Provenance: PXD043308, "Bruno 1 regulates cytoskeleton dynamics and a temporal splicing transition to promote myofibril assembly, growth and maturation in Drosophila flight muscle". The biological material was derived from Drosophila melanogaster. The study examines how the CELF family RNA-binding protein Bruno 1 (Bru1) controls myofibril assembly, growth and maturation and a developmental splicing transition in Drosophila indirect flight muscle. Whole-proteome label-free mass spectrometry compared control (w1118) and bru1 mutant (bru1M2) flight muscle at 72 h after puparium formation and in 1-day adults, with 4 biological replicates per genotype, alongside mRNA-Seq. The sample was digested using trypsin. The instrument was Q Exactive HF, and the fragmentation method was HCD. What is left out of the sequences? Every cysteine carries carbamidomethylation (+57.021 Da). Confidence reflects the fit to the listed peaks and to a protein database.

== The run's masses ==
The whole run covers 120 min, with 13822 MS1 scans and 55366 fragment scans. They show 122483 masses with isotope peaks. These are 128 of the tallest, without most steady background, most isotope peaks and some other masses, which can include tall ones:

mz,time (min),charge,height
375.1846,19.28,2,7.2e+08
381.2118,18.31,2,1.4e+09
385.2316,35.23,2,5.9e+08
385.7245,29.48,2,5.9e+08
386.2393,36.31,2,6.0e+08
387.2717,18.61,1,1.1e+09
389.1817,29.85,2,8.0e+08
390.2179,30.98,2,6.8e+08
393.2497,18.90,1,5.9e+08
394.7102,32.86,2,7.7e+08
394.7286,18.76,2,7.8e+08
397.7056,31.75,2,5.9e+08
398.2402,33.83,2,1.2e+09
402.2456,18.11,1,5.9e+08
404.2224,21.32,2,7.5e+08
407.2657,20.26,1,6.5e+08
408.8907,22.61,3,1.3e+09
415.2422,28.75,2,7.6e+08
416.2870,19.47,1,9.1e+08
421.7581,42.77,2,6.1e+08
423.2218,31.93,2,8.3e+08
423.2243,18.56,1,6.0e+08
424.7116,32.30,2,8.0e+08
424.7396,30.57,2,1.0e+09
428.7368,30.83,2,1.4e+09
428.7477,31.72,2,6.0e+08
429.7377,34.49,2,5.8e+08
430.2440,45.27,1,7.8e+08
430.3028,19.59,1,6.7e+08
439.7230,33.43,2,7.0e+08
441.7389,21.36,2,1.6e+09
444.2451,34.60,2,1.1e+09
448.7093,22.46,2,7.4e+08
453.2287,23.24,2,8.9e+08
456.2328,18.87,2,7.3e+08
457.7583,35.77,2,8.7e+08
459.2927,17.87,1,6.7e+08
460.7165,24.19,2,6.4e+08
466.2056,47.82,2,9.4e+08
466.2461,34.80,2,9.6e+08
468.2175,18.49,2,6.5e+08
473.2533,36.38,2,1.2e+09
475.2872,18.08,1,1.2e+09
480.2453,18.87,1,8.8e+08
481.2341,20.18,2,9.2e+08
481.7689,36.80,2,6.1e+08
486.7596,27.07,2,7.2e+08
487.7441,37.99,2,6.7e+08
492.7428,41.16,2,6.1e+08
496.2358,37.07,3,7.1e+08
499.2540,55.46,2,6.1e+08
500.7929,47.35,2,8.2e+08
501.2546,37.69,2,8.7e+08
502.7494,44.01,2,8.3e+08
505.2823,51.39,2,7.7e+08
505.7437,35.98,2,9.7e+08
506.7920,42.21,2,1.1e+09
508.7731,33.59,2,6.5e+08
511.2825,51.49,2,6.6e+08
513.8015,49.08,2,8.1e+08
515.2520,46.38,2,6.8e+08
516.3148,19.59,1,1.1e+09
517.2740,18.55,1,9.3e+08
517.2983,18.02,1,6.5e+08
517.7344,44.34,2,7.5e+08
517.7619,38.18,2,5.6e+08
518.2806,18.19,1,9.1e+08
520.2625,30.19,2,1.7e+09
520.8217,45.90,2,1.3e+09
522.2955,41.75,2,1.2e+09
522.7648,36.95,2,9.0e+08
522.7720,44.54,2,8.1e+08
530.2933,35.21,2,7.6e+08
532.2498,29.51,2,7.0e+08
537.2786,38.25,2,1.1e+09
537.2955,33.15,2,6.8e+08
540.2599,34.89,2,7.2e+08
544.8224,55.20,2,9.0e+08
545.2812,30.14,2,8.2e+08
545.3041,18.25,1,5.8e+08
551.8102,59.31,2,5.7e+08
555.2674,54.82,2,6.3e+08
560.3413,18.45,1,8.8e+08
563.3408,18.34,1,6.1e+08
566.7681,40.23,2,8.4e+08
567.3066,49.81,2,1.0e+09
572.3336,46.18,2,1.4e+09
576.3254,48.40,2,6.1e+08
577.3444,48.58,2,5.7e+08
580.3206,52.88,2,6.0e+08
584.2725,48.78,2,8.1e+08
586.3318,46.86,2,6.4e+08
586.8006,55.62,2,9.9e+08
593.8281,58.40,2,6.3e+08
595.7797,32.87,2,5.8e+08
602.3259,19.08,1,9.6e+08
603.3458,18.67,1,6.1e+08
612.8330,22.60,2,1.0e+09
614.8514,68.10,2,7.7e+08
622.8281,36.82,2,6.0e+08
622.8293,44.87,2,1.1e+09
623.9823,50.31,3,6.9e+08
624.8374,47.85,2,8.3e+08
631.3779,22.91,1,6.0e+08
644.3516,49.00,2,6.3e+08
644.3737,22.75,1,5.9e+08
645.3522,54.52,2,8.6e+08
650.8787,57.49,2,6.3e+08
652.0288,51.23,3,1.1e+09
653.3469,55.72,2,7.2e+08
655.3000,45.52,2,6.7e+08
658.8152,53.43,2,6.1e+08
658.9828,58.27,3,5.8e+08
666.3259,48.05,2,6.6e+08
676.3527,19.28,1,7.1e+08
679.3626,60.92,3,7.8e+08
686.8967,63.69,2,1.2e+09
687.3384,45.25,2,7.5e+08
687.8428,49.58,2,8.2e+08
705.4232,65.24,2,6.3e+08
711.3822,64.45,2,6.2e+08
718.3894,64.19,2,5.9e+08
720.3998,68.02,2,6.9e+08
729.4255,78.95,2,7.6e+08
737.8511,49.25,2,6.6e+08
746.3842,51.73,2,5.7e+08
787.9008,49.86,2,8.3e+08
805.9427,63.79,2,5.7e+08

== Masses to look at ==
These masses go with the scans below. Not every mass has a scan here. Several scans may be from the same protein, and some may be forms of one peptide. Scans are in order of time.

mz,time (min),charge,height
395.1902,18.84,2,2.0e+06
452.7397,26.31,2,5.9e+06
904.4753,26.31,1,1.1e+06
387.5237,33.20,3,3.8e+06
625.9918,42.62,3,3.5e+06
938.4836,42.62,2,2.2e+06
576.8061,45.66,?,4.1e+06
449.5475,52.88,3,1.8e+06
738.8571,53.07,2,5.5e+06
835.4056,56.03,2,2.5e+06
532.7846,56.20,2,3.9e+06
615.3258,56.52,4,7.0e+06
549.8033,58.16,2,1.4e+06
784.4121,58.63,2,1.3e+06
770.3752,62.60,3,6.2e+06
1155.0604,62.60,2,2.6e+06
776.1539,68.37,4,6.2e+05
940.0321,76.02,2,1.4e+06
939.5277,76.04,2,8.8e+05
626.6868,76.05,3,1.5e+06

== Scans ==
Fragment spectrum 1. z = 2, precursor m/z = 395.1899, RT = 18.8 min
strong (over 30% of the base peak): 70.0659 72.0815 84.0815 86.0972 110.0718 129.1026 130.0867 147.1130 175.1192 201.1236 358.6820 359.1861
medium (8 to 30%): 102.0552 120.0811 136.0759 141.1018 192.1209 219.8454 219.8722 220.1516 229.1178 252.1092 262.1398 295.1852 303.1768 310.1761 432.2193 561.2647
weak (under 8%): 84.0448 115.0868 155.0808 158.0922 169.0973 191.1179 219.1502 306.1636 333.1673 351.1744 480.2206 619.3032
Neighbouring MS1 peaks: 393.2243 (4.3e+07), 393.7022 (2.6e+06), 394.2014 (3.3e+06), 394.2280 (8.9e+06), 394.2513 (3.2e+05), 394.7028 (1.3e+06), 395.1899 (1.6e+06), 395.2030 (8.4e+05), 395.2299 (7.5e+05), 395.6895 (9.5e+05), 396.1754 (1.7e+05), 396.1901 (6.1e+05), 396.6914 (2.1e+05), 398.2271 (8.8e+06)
Ion assignments: 175.1192 y1+ +R, 303.1768 y3+ +AG, 432.2193 y4+ +E, 561.2647 y5+ +E, 229.1178 b2+ +VE, 158.0922 y1-NH3+, 201.1236 a2+, 72.0815 Imm-V, 84.0448 Imm-E-H2O, 102.0552 Imm-E
Candidates, best first:
1. VEEEAGR (prob. 95%)
Source protein: Fasciclin-1 (Fas1, P10674)

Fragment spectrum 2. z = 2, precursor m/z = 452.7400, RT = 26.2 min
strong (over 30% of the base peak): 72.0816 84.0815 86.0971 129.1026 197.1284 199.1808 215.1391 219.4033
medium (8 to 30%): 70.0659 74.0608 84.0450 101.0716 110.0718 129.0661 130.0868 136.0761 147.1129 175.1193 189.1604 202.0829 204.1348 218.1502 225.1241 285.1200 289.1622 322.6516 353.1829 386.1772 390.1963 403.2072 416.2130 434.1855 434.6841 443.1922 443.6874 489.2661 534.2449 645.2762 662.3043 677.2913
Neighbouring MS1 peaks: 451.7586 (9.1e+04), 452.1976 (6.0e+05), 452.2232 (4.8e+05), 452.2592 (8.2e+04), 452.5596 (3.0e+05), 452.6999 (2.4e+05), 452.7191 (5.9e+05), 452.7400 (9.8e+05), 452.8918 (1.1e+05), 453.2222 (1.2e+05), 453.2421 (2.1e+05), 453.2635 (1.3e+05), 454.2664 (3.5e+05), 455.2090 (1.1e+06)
Ion assignments: 147.1129 y1+ +K, 218.1502 y2+ +A, 390.1963 y4+ +GD, 489.2661 y5+ +V, 202.0829 b2+ +SN, 416.2130 b4+ +TI, 129.1026 y1-H2O+, 130.0868 y1-NH3+, 285.1200 b3-H2O+, 72.0816 Imm-V, 74.0608 Imm-T, 84.0815 Imm-K-NH3, 86.0971 Imm-L/I
Candidates, best first:
1. SNTIVGDAK (prob. 99%)
Source protein: Fasciclin-1 (Fas1, P10674)

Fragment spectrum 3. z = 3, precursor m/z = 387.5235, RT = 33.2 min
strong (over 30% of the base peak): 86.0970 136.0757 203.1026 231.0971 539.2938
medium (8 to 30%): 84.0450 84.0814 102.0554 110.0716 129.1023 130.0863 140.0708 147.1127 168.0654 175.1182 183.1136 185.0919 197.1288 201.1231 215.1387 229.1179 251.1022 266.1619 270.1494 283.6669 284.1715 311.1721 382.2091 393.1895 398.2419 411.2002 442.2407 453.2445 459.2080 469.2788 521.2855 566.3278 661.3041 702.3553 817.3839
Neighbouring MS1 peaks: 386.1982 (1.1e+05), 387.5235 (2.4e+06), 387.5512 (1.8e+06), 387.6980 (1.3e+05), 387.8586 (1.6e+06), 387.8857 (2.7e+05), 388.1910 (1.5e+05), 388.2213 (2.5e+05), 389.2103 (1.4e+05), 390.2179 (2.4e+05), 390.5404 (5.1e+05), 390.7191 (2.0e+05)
Ion assignments: 147.1127 y1+ +K, 284.1715 y2+ +H, 442.2407 y4+ +SA, 539.2938 y5+ +P, 270.1494 y5++, 702.3553 y6+ +Y, 817.3839 y7+ +D, 231.0971 b2+ +TE, 459.2080 b4+ +LD, 129.1023 y1-H2O+, 130.0863 y1-NH3+, 266.1619 y2-H2O+, 521.2855 y5-H2O+, 203.1026 a2+, 185.0919 int. PS, 201.1231 int. LD-CO, 229.1179 int. LD, 393.1895 int. PSAH, 84.0450 Imm-E-H2O, 84.0814 Imm-K-NH3, 86.0970 Imm-L/I, 102.0554 Imm-E, 110.0716 Imm-H, 136.0757 Imm-Y
Candidates, best first:
1. TELDYPSAHK (prob. 99%)
Source protein: Fasciclin-1 (Fas1, P10674)
Likely co-fragmented peptide: AAPAAAAAPAGPPK, charge 3, m/z 387.55; its peaks: 311.1721 b4+, 382.2091 b5+, 398.2419 y4+, 453.2445 b6+, 469.2788 y5+, 566.3278 y6+

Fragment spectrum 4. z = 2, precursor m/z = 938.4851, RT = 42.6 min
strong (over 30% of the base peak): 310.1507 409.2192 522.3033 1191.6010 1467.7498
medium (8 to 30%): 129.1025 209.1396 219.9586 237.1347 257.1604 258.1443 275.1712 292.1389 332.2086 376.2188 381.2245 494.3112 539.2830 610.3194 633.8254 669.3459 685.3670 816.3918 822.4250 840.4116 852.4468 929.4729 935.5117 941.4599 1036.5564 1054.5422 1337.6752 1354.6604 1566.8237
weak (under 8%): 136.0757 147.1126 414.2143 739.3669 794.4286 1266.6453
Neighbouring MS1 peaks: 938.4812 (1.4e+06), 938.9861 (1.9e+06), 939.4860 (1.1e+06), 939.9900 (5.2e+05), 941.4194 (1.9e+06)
Ion assignments: 147.1126 y1+ +K, 275.1712 y2+ +Q, 376.2188 y3+ +T, 539.2830 y4+ +Y, 610.3194 y5+ +A, 739.3669 y6+ +E, 840.4116 y7+ +T, 941.4599 y8+ +T, 1054.5422 y9+ +I, 1191.6010 y10+ +H, 1354.6604 y11+ +Y, 1467.7498 y12+ +L, 1566.8237 y13+ +V, 852.4468 y14++ +H, 310.1507 b3+ +TAH, 409.2192 b4+ +V, 522.3033 b5+ +L, 685.3670 b6+ +Y, 822.4250 b7+ +H, 935.5117 b8+ +I, 1036.5564 b9+ +T, 1266.6453 b11+ +TE, 633.8254 b11++, 1337.6752 b12+ +A, 669.3459 b12++, 129.1025 y1-H2O+, 257.1604 y2-H2O+, 258.1443 y2-NH3+, 292.1389 b3-H2O+, 381.2245 a4+, 494.3112 a5+, 794.4286 a7+, 929.4729 precursor-H2O++, 209.1396 int. HV-CO, 237.1347 int. HV, 414.2143 int. LYH, 136.0757 Imm-Y
Candidates, best first:
1. TAHVLYHITTEAYTQK (prob. 99%)
Source protein: Fasciclin-1 (Fas1, P10674)

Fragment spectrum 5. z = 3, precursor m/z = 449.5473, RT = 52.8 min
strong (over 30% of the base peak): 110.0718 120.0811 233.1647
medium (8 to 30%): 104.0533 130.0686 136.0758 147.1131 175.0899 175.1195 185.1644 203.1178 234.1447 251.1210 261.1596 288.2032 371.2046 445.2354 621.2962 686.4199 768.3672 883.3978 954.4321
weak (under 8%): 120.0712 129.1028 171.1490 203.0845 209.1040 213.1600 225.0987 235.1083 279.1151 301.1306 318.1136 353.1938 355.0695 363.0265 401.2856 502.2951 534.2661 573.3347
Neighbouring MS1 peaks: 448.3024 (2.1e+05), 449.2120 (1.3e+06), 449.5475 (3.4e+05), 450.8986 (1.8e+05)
Ion assignments: 147.1131 y1+ +K, 234.1447 y2+ +S, 371.2046 y3+ +H, 534.2661 y4+ +Y, 621.2962 y5+ +S, 768.3672 y6+ +F, 883.3978 y7+ +D, 954.4321 y8+ +A, 261.1596 b2+ +LF, 129.1028 y1-H2O+, 353.1938 y3-H2O+, 233.1647 a2+, 175.0899 int. MA-CO, 203.0845 int. MA, 225.0987 int. HS, 235.1083 int. FS, 251.1210 int. FM-CO, 279.1151 int. FM, 301.1306 int. YH, 318.1136 int. MAD, 104.0533 Imm-M, 110.0718 Imm-H, 120.0811 Imm-F, 136.0758 Imm-Y
Candidates, best first:
1. LFMADFSYHSK isolated at M+1 (prob. 99%)
Source protein: Fasciclin-1 (Fas1, P10674)

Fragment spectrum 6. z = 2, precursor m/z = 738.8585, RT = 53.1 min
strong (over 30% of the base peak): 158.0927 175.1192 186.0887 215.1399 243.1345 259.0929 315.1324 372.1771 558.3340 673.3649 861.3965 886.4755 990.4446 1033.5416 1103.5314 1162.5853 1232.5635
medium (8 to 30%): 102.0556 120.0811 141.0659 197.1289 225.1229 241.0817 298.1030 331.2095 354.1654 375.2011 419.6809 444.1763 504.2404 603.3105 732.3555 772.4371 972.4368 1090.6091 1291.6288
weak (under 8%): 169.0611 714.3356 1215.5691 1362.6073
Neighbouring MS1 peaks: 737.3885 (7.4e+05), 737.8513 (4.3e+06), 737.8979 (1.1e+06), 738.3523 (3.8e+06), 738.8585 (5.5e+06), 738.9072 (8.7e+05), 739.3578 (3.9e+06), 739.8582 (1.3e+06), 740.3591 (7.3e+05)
Ion assignments: 175.1192 y1+ +R, 331.2095 y3+ +GV, 558.3340 y5+ +NI, 673.3649 y6+ +D, 772.4371 y7+ +V, 886.4755 y8+ +N, 1033.5416 y9+ +F, 1162.5853 y10+ +E, 1291.6288 y11+ +E, 186.0887 b2+ +NA, 315.1324 b3+ +E, 444.1763 b4+ +E, 169.0611 b2-NH3+, 298.1030 b3-NH3+, 158.0927 a2+, 241.0817 int. EE-H2O, 259.0929 int. EE, 102.0556 Imm-E, 120.0811 Imm-F
Candidates, best first:
1. NAEEFNVDNIGVR (prob. 99%)
Source protein: Fasciclin-1 (Fas1, P10674)
Likely co-fragmented peptide: IEELEEEVEAER, charge 2, m/z 737.85; its peaks: 243.1345 b2+, 372.1771 b3+, 375.2011 y3+, 504.2404 y4+, 603.3105 y5+, 732.3555 y6+, 861.3965 y7+, 990.4446 y8+, 1232.5635 y10+

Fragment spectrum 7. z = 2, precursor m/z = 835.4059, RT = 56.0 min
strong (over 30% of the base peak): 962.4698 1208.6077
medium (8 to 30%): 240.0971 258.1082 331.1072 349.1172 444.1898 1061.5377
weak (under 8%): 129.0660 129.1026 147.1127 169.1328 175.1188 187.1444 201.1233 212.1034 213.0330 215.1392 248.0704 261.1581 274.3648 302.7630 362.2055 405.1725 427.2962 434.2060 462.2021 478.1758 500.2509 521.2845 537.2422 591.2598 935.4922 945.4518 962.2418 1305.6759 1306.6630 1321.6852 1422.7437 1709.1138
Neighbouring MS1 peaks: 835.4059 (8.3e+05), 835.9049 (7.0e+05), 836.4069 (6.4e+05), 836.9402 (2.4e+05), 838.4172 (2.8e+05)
Ion assignments: 175.1188 y1+ +R, 521.2845 y4+ +AFQ, 962.4698 y8+, 1061.5377 y9+ +V, 1208.6077 y10+ +F, 1321.6852 y11+ +I, 1422.7437 y12+ +T, 248.0704 b2+ +SC, 349.1172 b3+ +T, 462.2021 b4+ +I, 945.4518 y8-NH3+, 331.1072 b3-H2O+, 444.1898 b4-H2O+, 591.2598 b5-H2O+, 434.2060 a4+, 187.1444 int. TI-CO, 215.1392 int. TI, 261.1581 int. IF, 362.2055 int. TIF
Candidates, best first:
1. SCTIFVPTNEAFQR (prob. 99%)
Source protein: Fasciclin-1 (Fas1, P10674)

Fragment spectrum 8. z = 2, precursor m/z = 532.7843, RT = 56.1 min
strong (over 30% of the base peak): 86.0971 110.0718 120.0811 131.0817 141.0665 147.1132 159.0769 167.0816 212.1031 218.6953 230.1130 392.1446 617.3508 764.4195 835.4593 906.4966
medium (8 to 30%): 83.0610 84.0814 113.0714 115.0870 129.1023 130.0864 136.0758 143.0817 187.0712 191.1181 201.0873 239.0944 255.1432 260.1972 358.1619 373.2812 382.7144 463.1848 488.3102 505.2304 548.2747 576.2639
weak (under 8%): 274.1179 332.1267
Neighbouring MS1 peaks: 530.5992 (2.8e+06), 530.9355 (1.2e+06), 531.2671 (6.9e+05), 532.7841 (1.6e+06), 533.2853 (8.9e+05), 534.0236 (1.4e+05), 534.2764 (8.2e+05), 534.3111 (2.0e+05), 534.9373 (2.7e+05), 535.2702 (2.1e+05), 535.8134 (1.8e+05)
Ion assignments: 147.1132 y1+ +K, 260.1972 y2+ +L, 373.2812 y3+ +L, 488.3102 y4+ +D, 617.3508 y5+ +E, 764.4195 y6+ +F, 382.7144 y6++, 835.4593 y7+ +A, 906.4966 y8+ +A, 159.0769 b2+ +AS, 230.1130 b3+ +A, 129.1023 y1-H2O+, 130.0864 y1-NH3+, 141.0665 b2-H2O+, 212.1031 b3-H2O+, 131.0817 a2+, 115.0870 int. AA-CO, 143.0817 int. AA, 358.1619 int. EDL, 392.1446 int. FED, 463.1848 int. AFED, 505.2304 int. FEDL, 84.0814 Imm-K-NH3, 86.0971 Imm-L/I, 120.0811 Imm-F
Candidates, best first:
1. ASAAFEDLLK (prob. 99%)
Source protein: Fasciclin-1 (Fas1, P10674)

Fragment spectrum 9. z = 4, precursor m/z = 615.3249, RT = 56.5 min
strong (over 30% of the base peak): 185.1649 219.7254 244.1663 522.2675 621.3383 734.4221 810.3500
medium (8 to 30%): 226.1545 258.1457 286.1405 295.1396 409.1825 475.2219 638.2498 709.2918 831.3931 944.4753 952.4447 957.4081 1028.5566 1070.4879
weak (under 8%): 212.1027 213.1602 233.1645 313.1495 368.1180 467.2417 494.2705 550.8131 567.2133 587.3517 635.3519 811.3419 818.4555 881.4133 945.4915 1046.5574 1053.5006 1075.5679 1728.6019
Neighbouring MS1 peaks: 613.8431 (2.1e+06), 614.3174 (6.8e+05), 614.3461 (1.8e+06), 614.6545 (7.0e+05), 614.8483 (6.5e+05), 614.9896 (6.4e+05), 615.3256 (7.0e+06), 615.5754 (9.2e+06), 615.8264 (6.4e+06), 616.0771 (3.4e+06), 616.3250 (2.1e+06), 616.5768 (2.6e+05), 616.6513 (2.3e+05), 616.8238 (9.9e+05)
Ion assignments: 244.1663 y2+ +PK, 881.4133 y8+, 952.4447 y9+ +A, 1053.5006 y10+ +T, 213.1602 b2+ +VI, 522.2675 b5+ +DGH, 621.3383 b6+ +V, 734.4221 b7+ +I, 1046.5574 b10+ +PNT, 226.1545 y2-H2O+, 1028.5566 b10-H2O+, 185.1649 a2+, 494.2705 a5+, 212.1027 int. PN, 286.1405 int. IDG, 295.1396 int. PNT-H2O, 313.1495 int. PNT, 368.1180 int. HDD, 409.1825 int. DGHV
Candidates, best first:
1. VIDGHVIPNTVIFTAAAQHDDPK (prob. 90%)
Source protein: Fasciclin-1 (Fas1, P10674)

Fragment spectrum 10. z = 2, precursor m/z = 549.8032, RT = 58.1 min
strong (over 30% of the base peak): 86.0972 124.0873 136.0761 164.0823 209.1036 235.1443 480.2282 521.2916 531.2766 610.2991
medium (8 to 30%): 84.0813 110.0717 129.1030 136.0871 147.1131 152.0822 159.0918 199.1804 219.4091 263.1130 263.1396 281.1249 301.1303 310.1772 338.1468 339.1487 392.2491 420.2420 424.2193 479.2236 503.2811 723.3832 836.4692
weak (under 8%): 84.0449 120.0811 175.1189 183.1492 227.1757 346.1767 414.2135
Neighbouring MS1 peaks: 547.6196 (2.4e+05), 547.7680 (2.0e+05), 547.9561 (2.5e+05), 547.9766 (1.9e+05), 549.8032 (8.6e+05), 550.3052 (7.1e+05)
Ion assignments: 147.1131 y1+ +K, 310.1772 y2+ +Y, 424.2193 y3+ +N, 610.2991 y4+ +W, 723.3832 y5+ +I, 836.4692 y6+ +I, 263.1396 b2+ +YV, 129.1030 y1-H2O+, 235.1443 a2+, 199.1804 int. II-CO, 227.1757 int. II, 301.1303 int. WN, 414.2135 int. IWN, 84.0813 Imm-K-NH3, 86.0972 Imm-L/I, 136.0761 Imm-Y, 159.0918 Imm-W
Candidates, best first:
1. YVIIWNYK (prob. 99%)
Source protein: Fasciclin-1 (Fas1, P10674)

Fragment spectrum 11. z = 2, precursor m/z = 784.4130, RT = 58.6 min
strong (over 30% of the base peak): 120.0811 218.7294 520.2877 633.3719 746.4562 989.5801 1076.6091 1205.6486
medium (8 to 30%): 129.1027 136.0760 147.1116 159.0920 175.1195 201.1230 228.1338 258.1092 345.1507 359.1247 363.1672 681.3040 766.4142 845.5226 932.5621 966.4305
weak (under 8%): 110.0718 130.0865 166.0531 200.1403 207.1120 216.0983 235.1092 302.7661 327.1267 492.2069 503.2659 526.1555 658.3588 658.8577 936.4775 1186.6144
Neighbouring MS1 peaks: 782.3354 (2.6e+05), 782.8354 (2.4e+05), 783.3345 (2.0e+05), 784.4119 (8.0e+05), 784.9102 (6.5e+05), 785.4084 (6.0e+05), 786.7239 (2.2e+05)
Ion assignments: 175.1195 y1+ +R, 520.2877 y4+ +PTF, 633.3719 y5+ +L, 746.4562 y6+ +I, 845.5226 y7+ +V, 932.5621 y8+ +S, 989.5801 y9+ +G, 1076.6091 y10+ +S, 1205.6486 y11+ +E, 235.1092 b2+ +FS, 363.1672 b3+ +Q, 492.2069 b4+ +E, 503.2659 y4-NH3+, 658.3588 y12-H2O++, 345.1507 b3-H2O+, 207.1120 a2+, 216.0983 int. SQ, 258.1092 int. QE, 120.0811 Imm-F, 658.8577 y12-H2O++ isotope
Candidates, best first:
1. FSQESGSVILPTFR (prob. 99%)
Source protein: Fasciclin-1 (Fas1, P10674)

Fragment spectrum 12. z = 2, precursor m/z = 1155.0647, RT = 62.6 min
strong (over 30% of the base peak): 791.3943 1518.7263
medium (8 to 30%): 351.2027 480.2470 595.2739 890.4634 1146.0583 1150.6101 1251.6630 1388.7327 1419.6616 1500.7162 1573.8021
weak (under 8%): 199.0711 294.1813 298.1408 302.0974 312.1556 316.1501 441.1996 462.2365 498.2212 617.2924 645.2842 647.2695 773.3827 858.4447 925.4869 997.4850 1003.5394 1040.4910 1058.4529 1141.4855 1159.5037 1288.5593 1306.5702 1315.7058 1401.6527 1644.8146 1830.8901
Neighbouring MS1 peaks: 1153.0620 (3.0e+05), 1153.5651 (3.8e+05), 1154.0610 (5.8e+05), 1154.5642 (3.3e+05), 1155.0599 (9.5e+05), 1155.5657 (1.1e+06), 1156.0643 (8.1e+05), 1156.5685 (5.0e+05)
Ion assignments: 294.1813 y2+ +FK, 351.2027 y3+ +G, 480.2470 y4+ +E, 595.2739 y5+ +D, 791.3943 y7+ +PV, 890.4634 y8+ +V, 1003.5394 y9+ +L, 1150.6101 y10+ +F, 1251.6630 y11+ +T, 1388.7327 y12+ +H, 1573.8021 y14+ +GQ, 858.4447 y16++ +AA, 1830.8901 y17+ +D, 997.4850 y18++ +Y, 316.1501 b3+ +ESV, 1058.4529 b10+, 1159.5037 b11+ +T, 1306.5702 b12+ +F, 1419.6616 b13+ +L, 1518.7263 b14+ +V, 462.2365 y4-H2O+, 773.3827 y7-H2O+, 199.0711 b2-H2O+, 298.1408 b3-H2O+, 647.2695 b6-H2O+, 1141.4855 b11-H2O+, 1288.5593 b12-H2O+, 645.2842 b12-NH3++, 1401.6527 b13-H2O+, 1500.7162 b14-H2O+, 1146.0583 precursor-H2O++, 302.0974 int. DEG, 312.1556 int. PVD, 441.1996 int. PVDE, 498.2212 int. PVDEG
Candidates, best first:
1. ESVYDAAGQHTFLVPVDEGFK (prob. 99%)
Source protein: Fasciclin-1 (Fas1, P10674)

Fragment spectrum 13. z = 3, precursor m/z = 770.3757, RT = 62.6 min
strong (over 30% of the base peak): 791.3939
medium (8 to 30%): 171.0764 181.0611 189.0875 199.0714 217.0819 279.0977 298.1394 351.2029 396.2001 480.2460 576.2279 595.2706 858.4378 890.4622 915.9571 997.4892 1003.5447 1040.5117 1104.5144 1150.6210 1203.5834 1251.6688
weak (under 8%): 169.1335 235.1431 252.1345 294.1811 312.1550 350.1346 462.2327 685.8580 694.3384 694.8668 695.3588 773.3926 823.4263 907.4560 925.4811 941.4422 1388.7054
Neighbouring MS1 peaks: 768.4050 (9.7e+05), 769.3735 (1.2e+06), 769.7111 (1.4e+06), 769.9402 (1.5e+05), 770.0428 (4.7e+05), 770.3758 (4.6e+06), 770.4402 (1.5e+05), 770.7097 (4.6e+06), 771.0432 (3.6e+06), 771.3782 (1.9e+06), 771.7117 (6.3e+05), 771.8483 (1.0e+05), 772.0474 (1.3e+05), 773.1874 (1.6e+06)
Same neutral mass as scan 12, at another charge and at about the same time. Shared peaks include scan 12's y7+, y8+, y9+, y10+, y11+, y12+, y16++ and y18++.
Ion assignments: 294.1811 y2+ +FK, 351.2029 y3+ +G, 480.2460 y4+ +E, 595.2706 y5+ +D, 298.1394 y5++, 694.3384 y6+ +V, 791.3939 y7+ +P, 396.2001 y7++, 890.4622 y8+ +V, 1003.5447 y9+ +L, 1150.6210 y10+ +F, 1251.6688 y11+ +T, 1388.7054 y12+ +H, 694.8668 y12++, 858.4378 y16++, 915.9571 y17++ +D, 997.4892 y18++ +Y, 217.0819 b2+ +ES, 462.2327 y4-H2O+, 773.3926 y7-H2O+, 685.8580 y12-H2O++, 199.0714 b2-H2O+, 576.2279 b5-H2O+, 189.0875 a2+, 279.0977 int. YD, 312.1550 int. PVD, 350.1346 int. YDA
Candidates, best first:
1. ESVYDAAGQHTFLVPVDEGFK (prob. 99%)
Source protein: Fasciclin-1 (Fas1, P10674)

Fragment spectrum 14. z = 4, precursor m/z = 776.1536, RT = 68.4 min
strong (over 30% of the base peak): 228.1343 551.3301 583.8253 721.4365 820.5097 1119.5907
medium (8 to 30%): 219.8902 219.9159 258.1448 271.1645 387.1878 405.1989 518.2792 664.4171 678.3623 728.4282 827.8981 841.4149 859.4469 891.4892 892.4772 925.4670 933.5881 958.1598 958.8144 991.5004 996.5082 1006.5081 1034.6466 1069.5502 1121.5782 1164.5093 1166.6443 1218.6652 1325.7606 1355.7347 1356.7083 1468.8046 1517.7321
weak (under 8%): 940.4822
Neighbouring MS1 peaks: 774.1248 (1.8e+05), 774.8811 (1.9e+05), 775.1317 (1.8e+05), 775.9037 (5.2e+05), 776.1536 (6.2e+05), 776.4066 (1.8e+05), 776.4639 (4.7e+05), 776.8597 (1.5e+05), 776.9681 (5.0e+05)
Ion assignments: 405.1989 y3+ +EEK, 518.2792 y4+ +L, 728.4282 y6+ +PL, 891.4892 y7+ +Y, 1006.5081 y8+ +D, 1119.5907 y9+ +I, 1218.6652 y10+ +V, 1355.7347 y11+ +H, 678.3623 y11++, 1468.8046 y12+ +I, 1121.5782 y19++, 958.1598 y24+++, 228.1343 b2+ +IN, 258.1448 y2-H2O+, 387.1878 y3-H2O+, 841.4149 b7-NH3+, 940.4822 b8-NH3+, 1069.5502 b9-NH3+
Candidates, best first:
1. INVYRPDVECTNGIIHVIDYPLLEEK isolated at M+2 (prob. 70%)
2. INVYRPDVECTN[Deamidated]GIIHVIDYPLLEEK isolated at M+1 (prob. 15%)
3. other (prob. 15%)
Deamidation and a 13C precursor both add about 1 Da.
Source protein: Fasciclin-1 (Fas1, P10674)

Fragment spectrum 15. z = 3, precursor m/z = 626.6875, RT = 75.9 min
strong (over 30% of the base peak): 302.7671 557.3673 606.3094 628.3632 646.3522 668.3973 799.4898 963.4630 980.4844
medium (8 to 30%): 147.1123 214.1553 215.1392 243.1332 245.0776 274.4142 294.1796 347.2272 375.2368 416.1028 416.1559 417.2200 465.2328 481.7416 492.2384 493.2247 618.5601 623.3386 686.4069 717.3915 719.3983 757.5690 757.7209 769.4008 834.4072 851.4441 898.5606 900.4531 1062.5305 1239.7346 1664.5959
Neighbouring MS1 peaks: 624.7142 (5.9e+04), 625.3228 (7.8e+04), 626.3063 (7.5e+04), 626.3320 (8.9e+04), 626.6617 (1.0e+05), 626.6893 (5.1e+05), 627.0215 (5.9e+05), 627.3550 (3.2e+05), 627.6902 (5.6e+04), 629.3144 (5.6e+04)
Ion assignments: 147.1123 y1+ +K, 347.2272 y3+ +TV, 557.3673 y5+ +PL, 686.4069 y6+ +E, 799.4898 y7+ +L, 898.5606 y8+ +V, 628.3632 y11++ +IDE, 623.3386 b5+, 851.4441 b7+ +ID, 980.4844 b8+ +E, 668.3973 y6-H2O+, 492.2384 b4-H2O+, 493.2247 b4-NH3+, 606.3094 b5-NH3+, 719.3983 b6-NH3+, 834.4072 b7-NH3+, 417.2200 b7-H2O++, 963.4630 b8-NH3+, 481.7416 b8-H2O++, 1062.5305 b9-NH3+, 214.1553 a2+, 215.1392 int. LT, 243.1332 int. LE, 245.0776 int. DE
Candidates, best first:
1. QIMHIIDEVLEPLTVK (prob. 99%)
Source protein: Fasciclin-1 (Fas1, P10674)

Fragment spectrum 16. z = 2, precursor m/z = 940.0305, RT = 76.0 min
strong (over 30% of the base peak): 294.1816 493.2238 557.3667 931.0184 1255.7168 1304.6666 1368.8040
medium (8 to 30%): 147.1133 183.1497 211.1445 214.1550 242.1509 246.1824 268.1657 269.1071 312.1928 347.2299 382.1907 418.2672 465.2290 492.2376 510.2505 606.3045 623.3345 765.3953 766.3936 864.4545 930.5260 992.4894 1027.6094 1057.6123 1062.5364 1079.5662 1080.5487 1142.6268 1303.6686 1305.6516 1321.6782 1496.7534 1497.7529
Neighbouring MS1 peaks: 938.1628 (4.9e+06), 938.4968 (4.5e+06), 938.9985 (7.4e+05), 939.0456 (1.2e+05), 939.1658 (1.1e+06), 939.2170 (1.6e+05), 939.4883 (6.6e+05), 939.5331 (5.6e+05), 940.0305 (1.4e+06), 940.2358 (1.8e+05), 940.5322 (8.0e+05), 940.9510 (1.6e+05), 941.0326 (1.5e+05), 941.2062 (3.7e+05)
Ion assignments: 147.1133 y1+ +K, 246.1824 y2+ +V, 347.2299 y3+ +T, 557.3667 y5+ +PL, 1027.6094 y9+, 1142.6268 y10+ +D, 1255.7168 y11+ +I, 1368.8040 y12+ +I, 242.1509 b2+ +QI, 510.2505 b4+ +MH, 623.3345 b5+ +I, 1079.5662 b9+, 1321.6782 b11+ +LE, 492.2376 b4-H2O+, 493.2238 b4-NH3+, 606.3045 b5-NH3+, 1062.5364 b9-NH3+, 1303.6686 b11-H2O+, 1304.6666 b11-NH3+, 214.1550 a2+, 930.5260 precursor-H2O++, 931.0184 precursor-NH3++, 183.1497 int. PL-CO, 211.1445 int. PL, 269.1071 int. MH, 294.1816 int. PLT-H2O, 312.1928 int. PLT, 382.1907 int. IMH
Candidates, best first:
1. QIMHIIDEVLEPLTVK isolated at M+1 (prob. 99%)
Source protein: Fasciclin-1 (Fas1, P10674)

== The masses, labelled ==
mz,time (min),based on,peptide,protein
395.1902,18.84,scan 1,VEEEAGR,Fas1
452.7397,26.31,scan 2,SNTIVGDAK,Fas1
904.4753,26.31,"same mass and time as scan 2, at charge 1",SNTIVGDAK,Fas1
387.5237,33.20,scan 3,TELDYPSAHK,Fas1
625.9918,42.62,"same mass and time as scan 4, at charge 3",TAHVLYHITTEAYTQK,Fas1
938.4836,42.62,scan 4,TAHVLYHITTEAYTQK,Fas1
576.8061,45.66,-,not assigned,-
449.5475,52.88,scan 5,LFMADFSYHSK isolated at M+1,Fas1
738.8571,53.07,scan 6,NAEEFNVDNIGVR,Fas1
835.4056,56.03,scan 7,SCTIFVPTNEAFQR,Fas1
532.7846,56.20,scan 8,ASAAFEDLLK,Fas1
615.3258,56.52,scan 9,VIDGHVIPNTVIFTAAAQHDDPK,Fas1
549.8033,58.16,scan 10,YVIIWNYK,Fas1
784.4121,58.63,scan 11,FSQESGSVILPTFR,Fas1
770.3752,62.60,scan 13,ESVYDAAGQHTFLVPVDEGFK,Fas1
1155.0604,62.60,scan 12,ESVYDAAGQHTFLVPVDEGFK,Fas1
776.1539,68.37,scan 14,INVYRPDVECTNGIIHVIDYPLLEEK isolated at M+2 (uncertain),Fas1
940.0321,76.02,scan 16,QIMHIIDEVLEPLTVK isolated at M+1,Fas1
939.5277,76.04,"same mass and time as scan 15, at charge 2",QIMHIIDEVLEPLTVK,Fas1
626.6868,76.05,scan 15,QIMHIIDEVLEPLTVK,Fas1

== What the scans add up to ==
- Scans 1, 2, 3, 4, 5, 6, 7, 8, 9, 10, 11, 12, 13, 14, 15 and 16: 14 peptides of Fasciclin-1 (Fas1, P10674). These scans cover residues 54-67, 72-87, 135-150, 168-180, 192-212, 224-256, 273-281, 516-525, 527-537, 559-572, 579-593 and 595-620 of its 652 residues.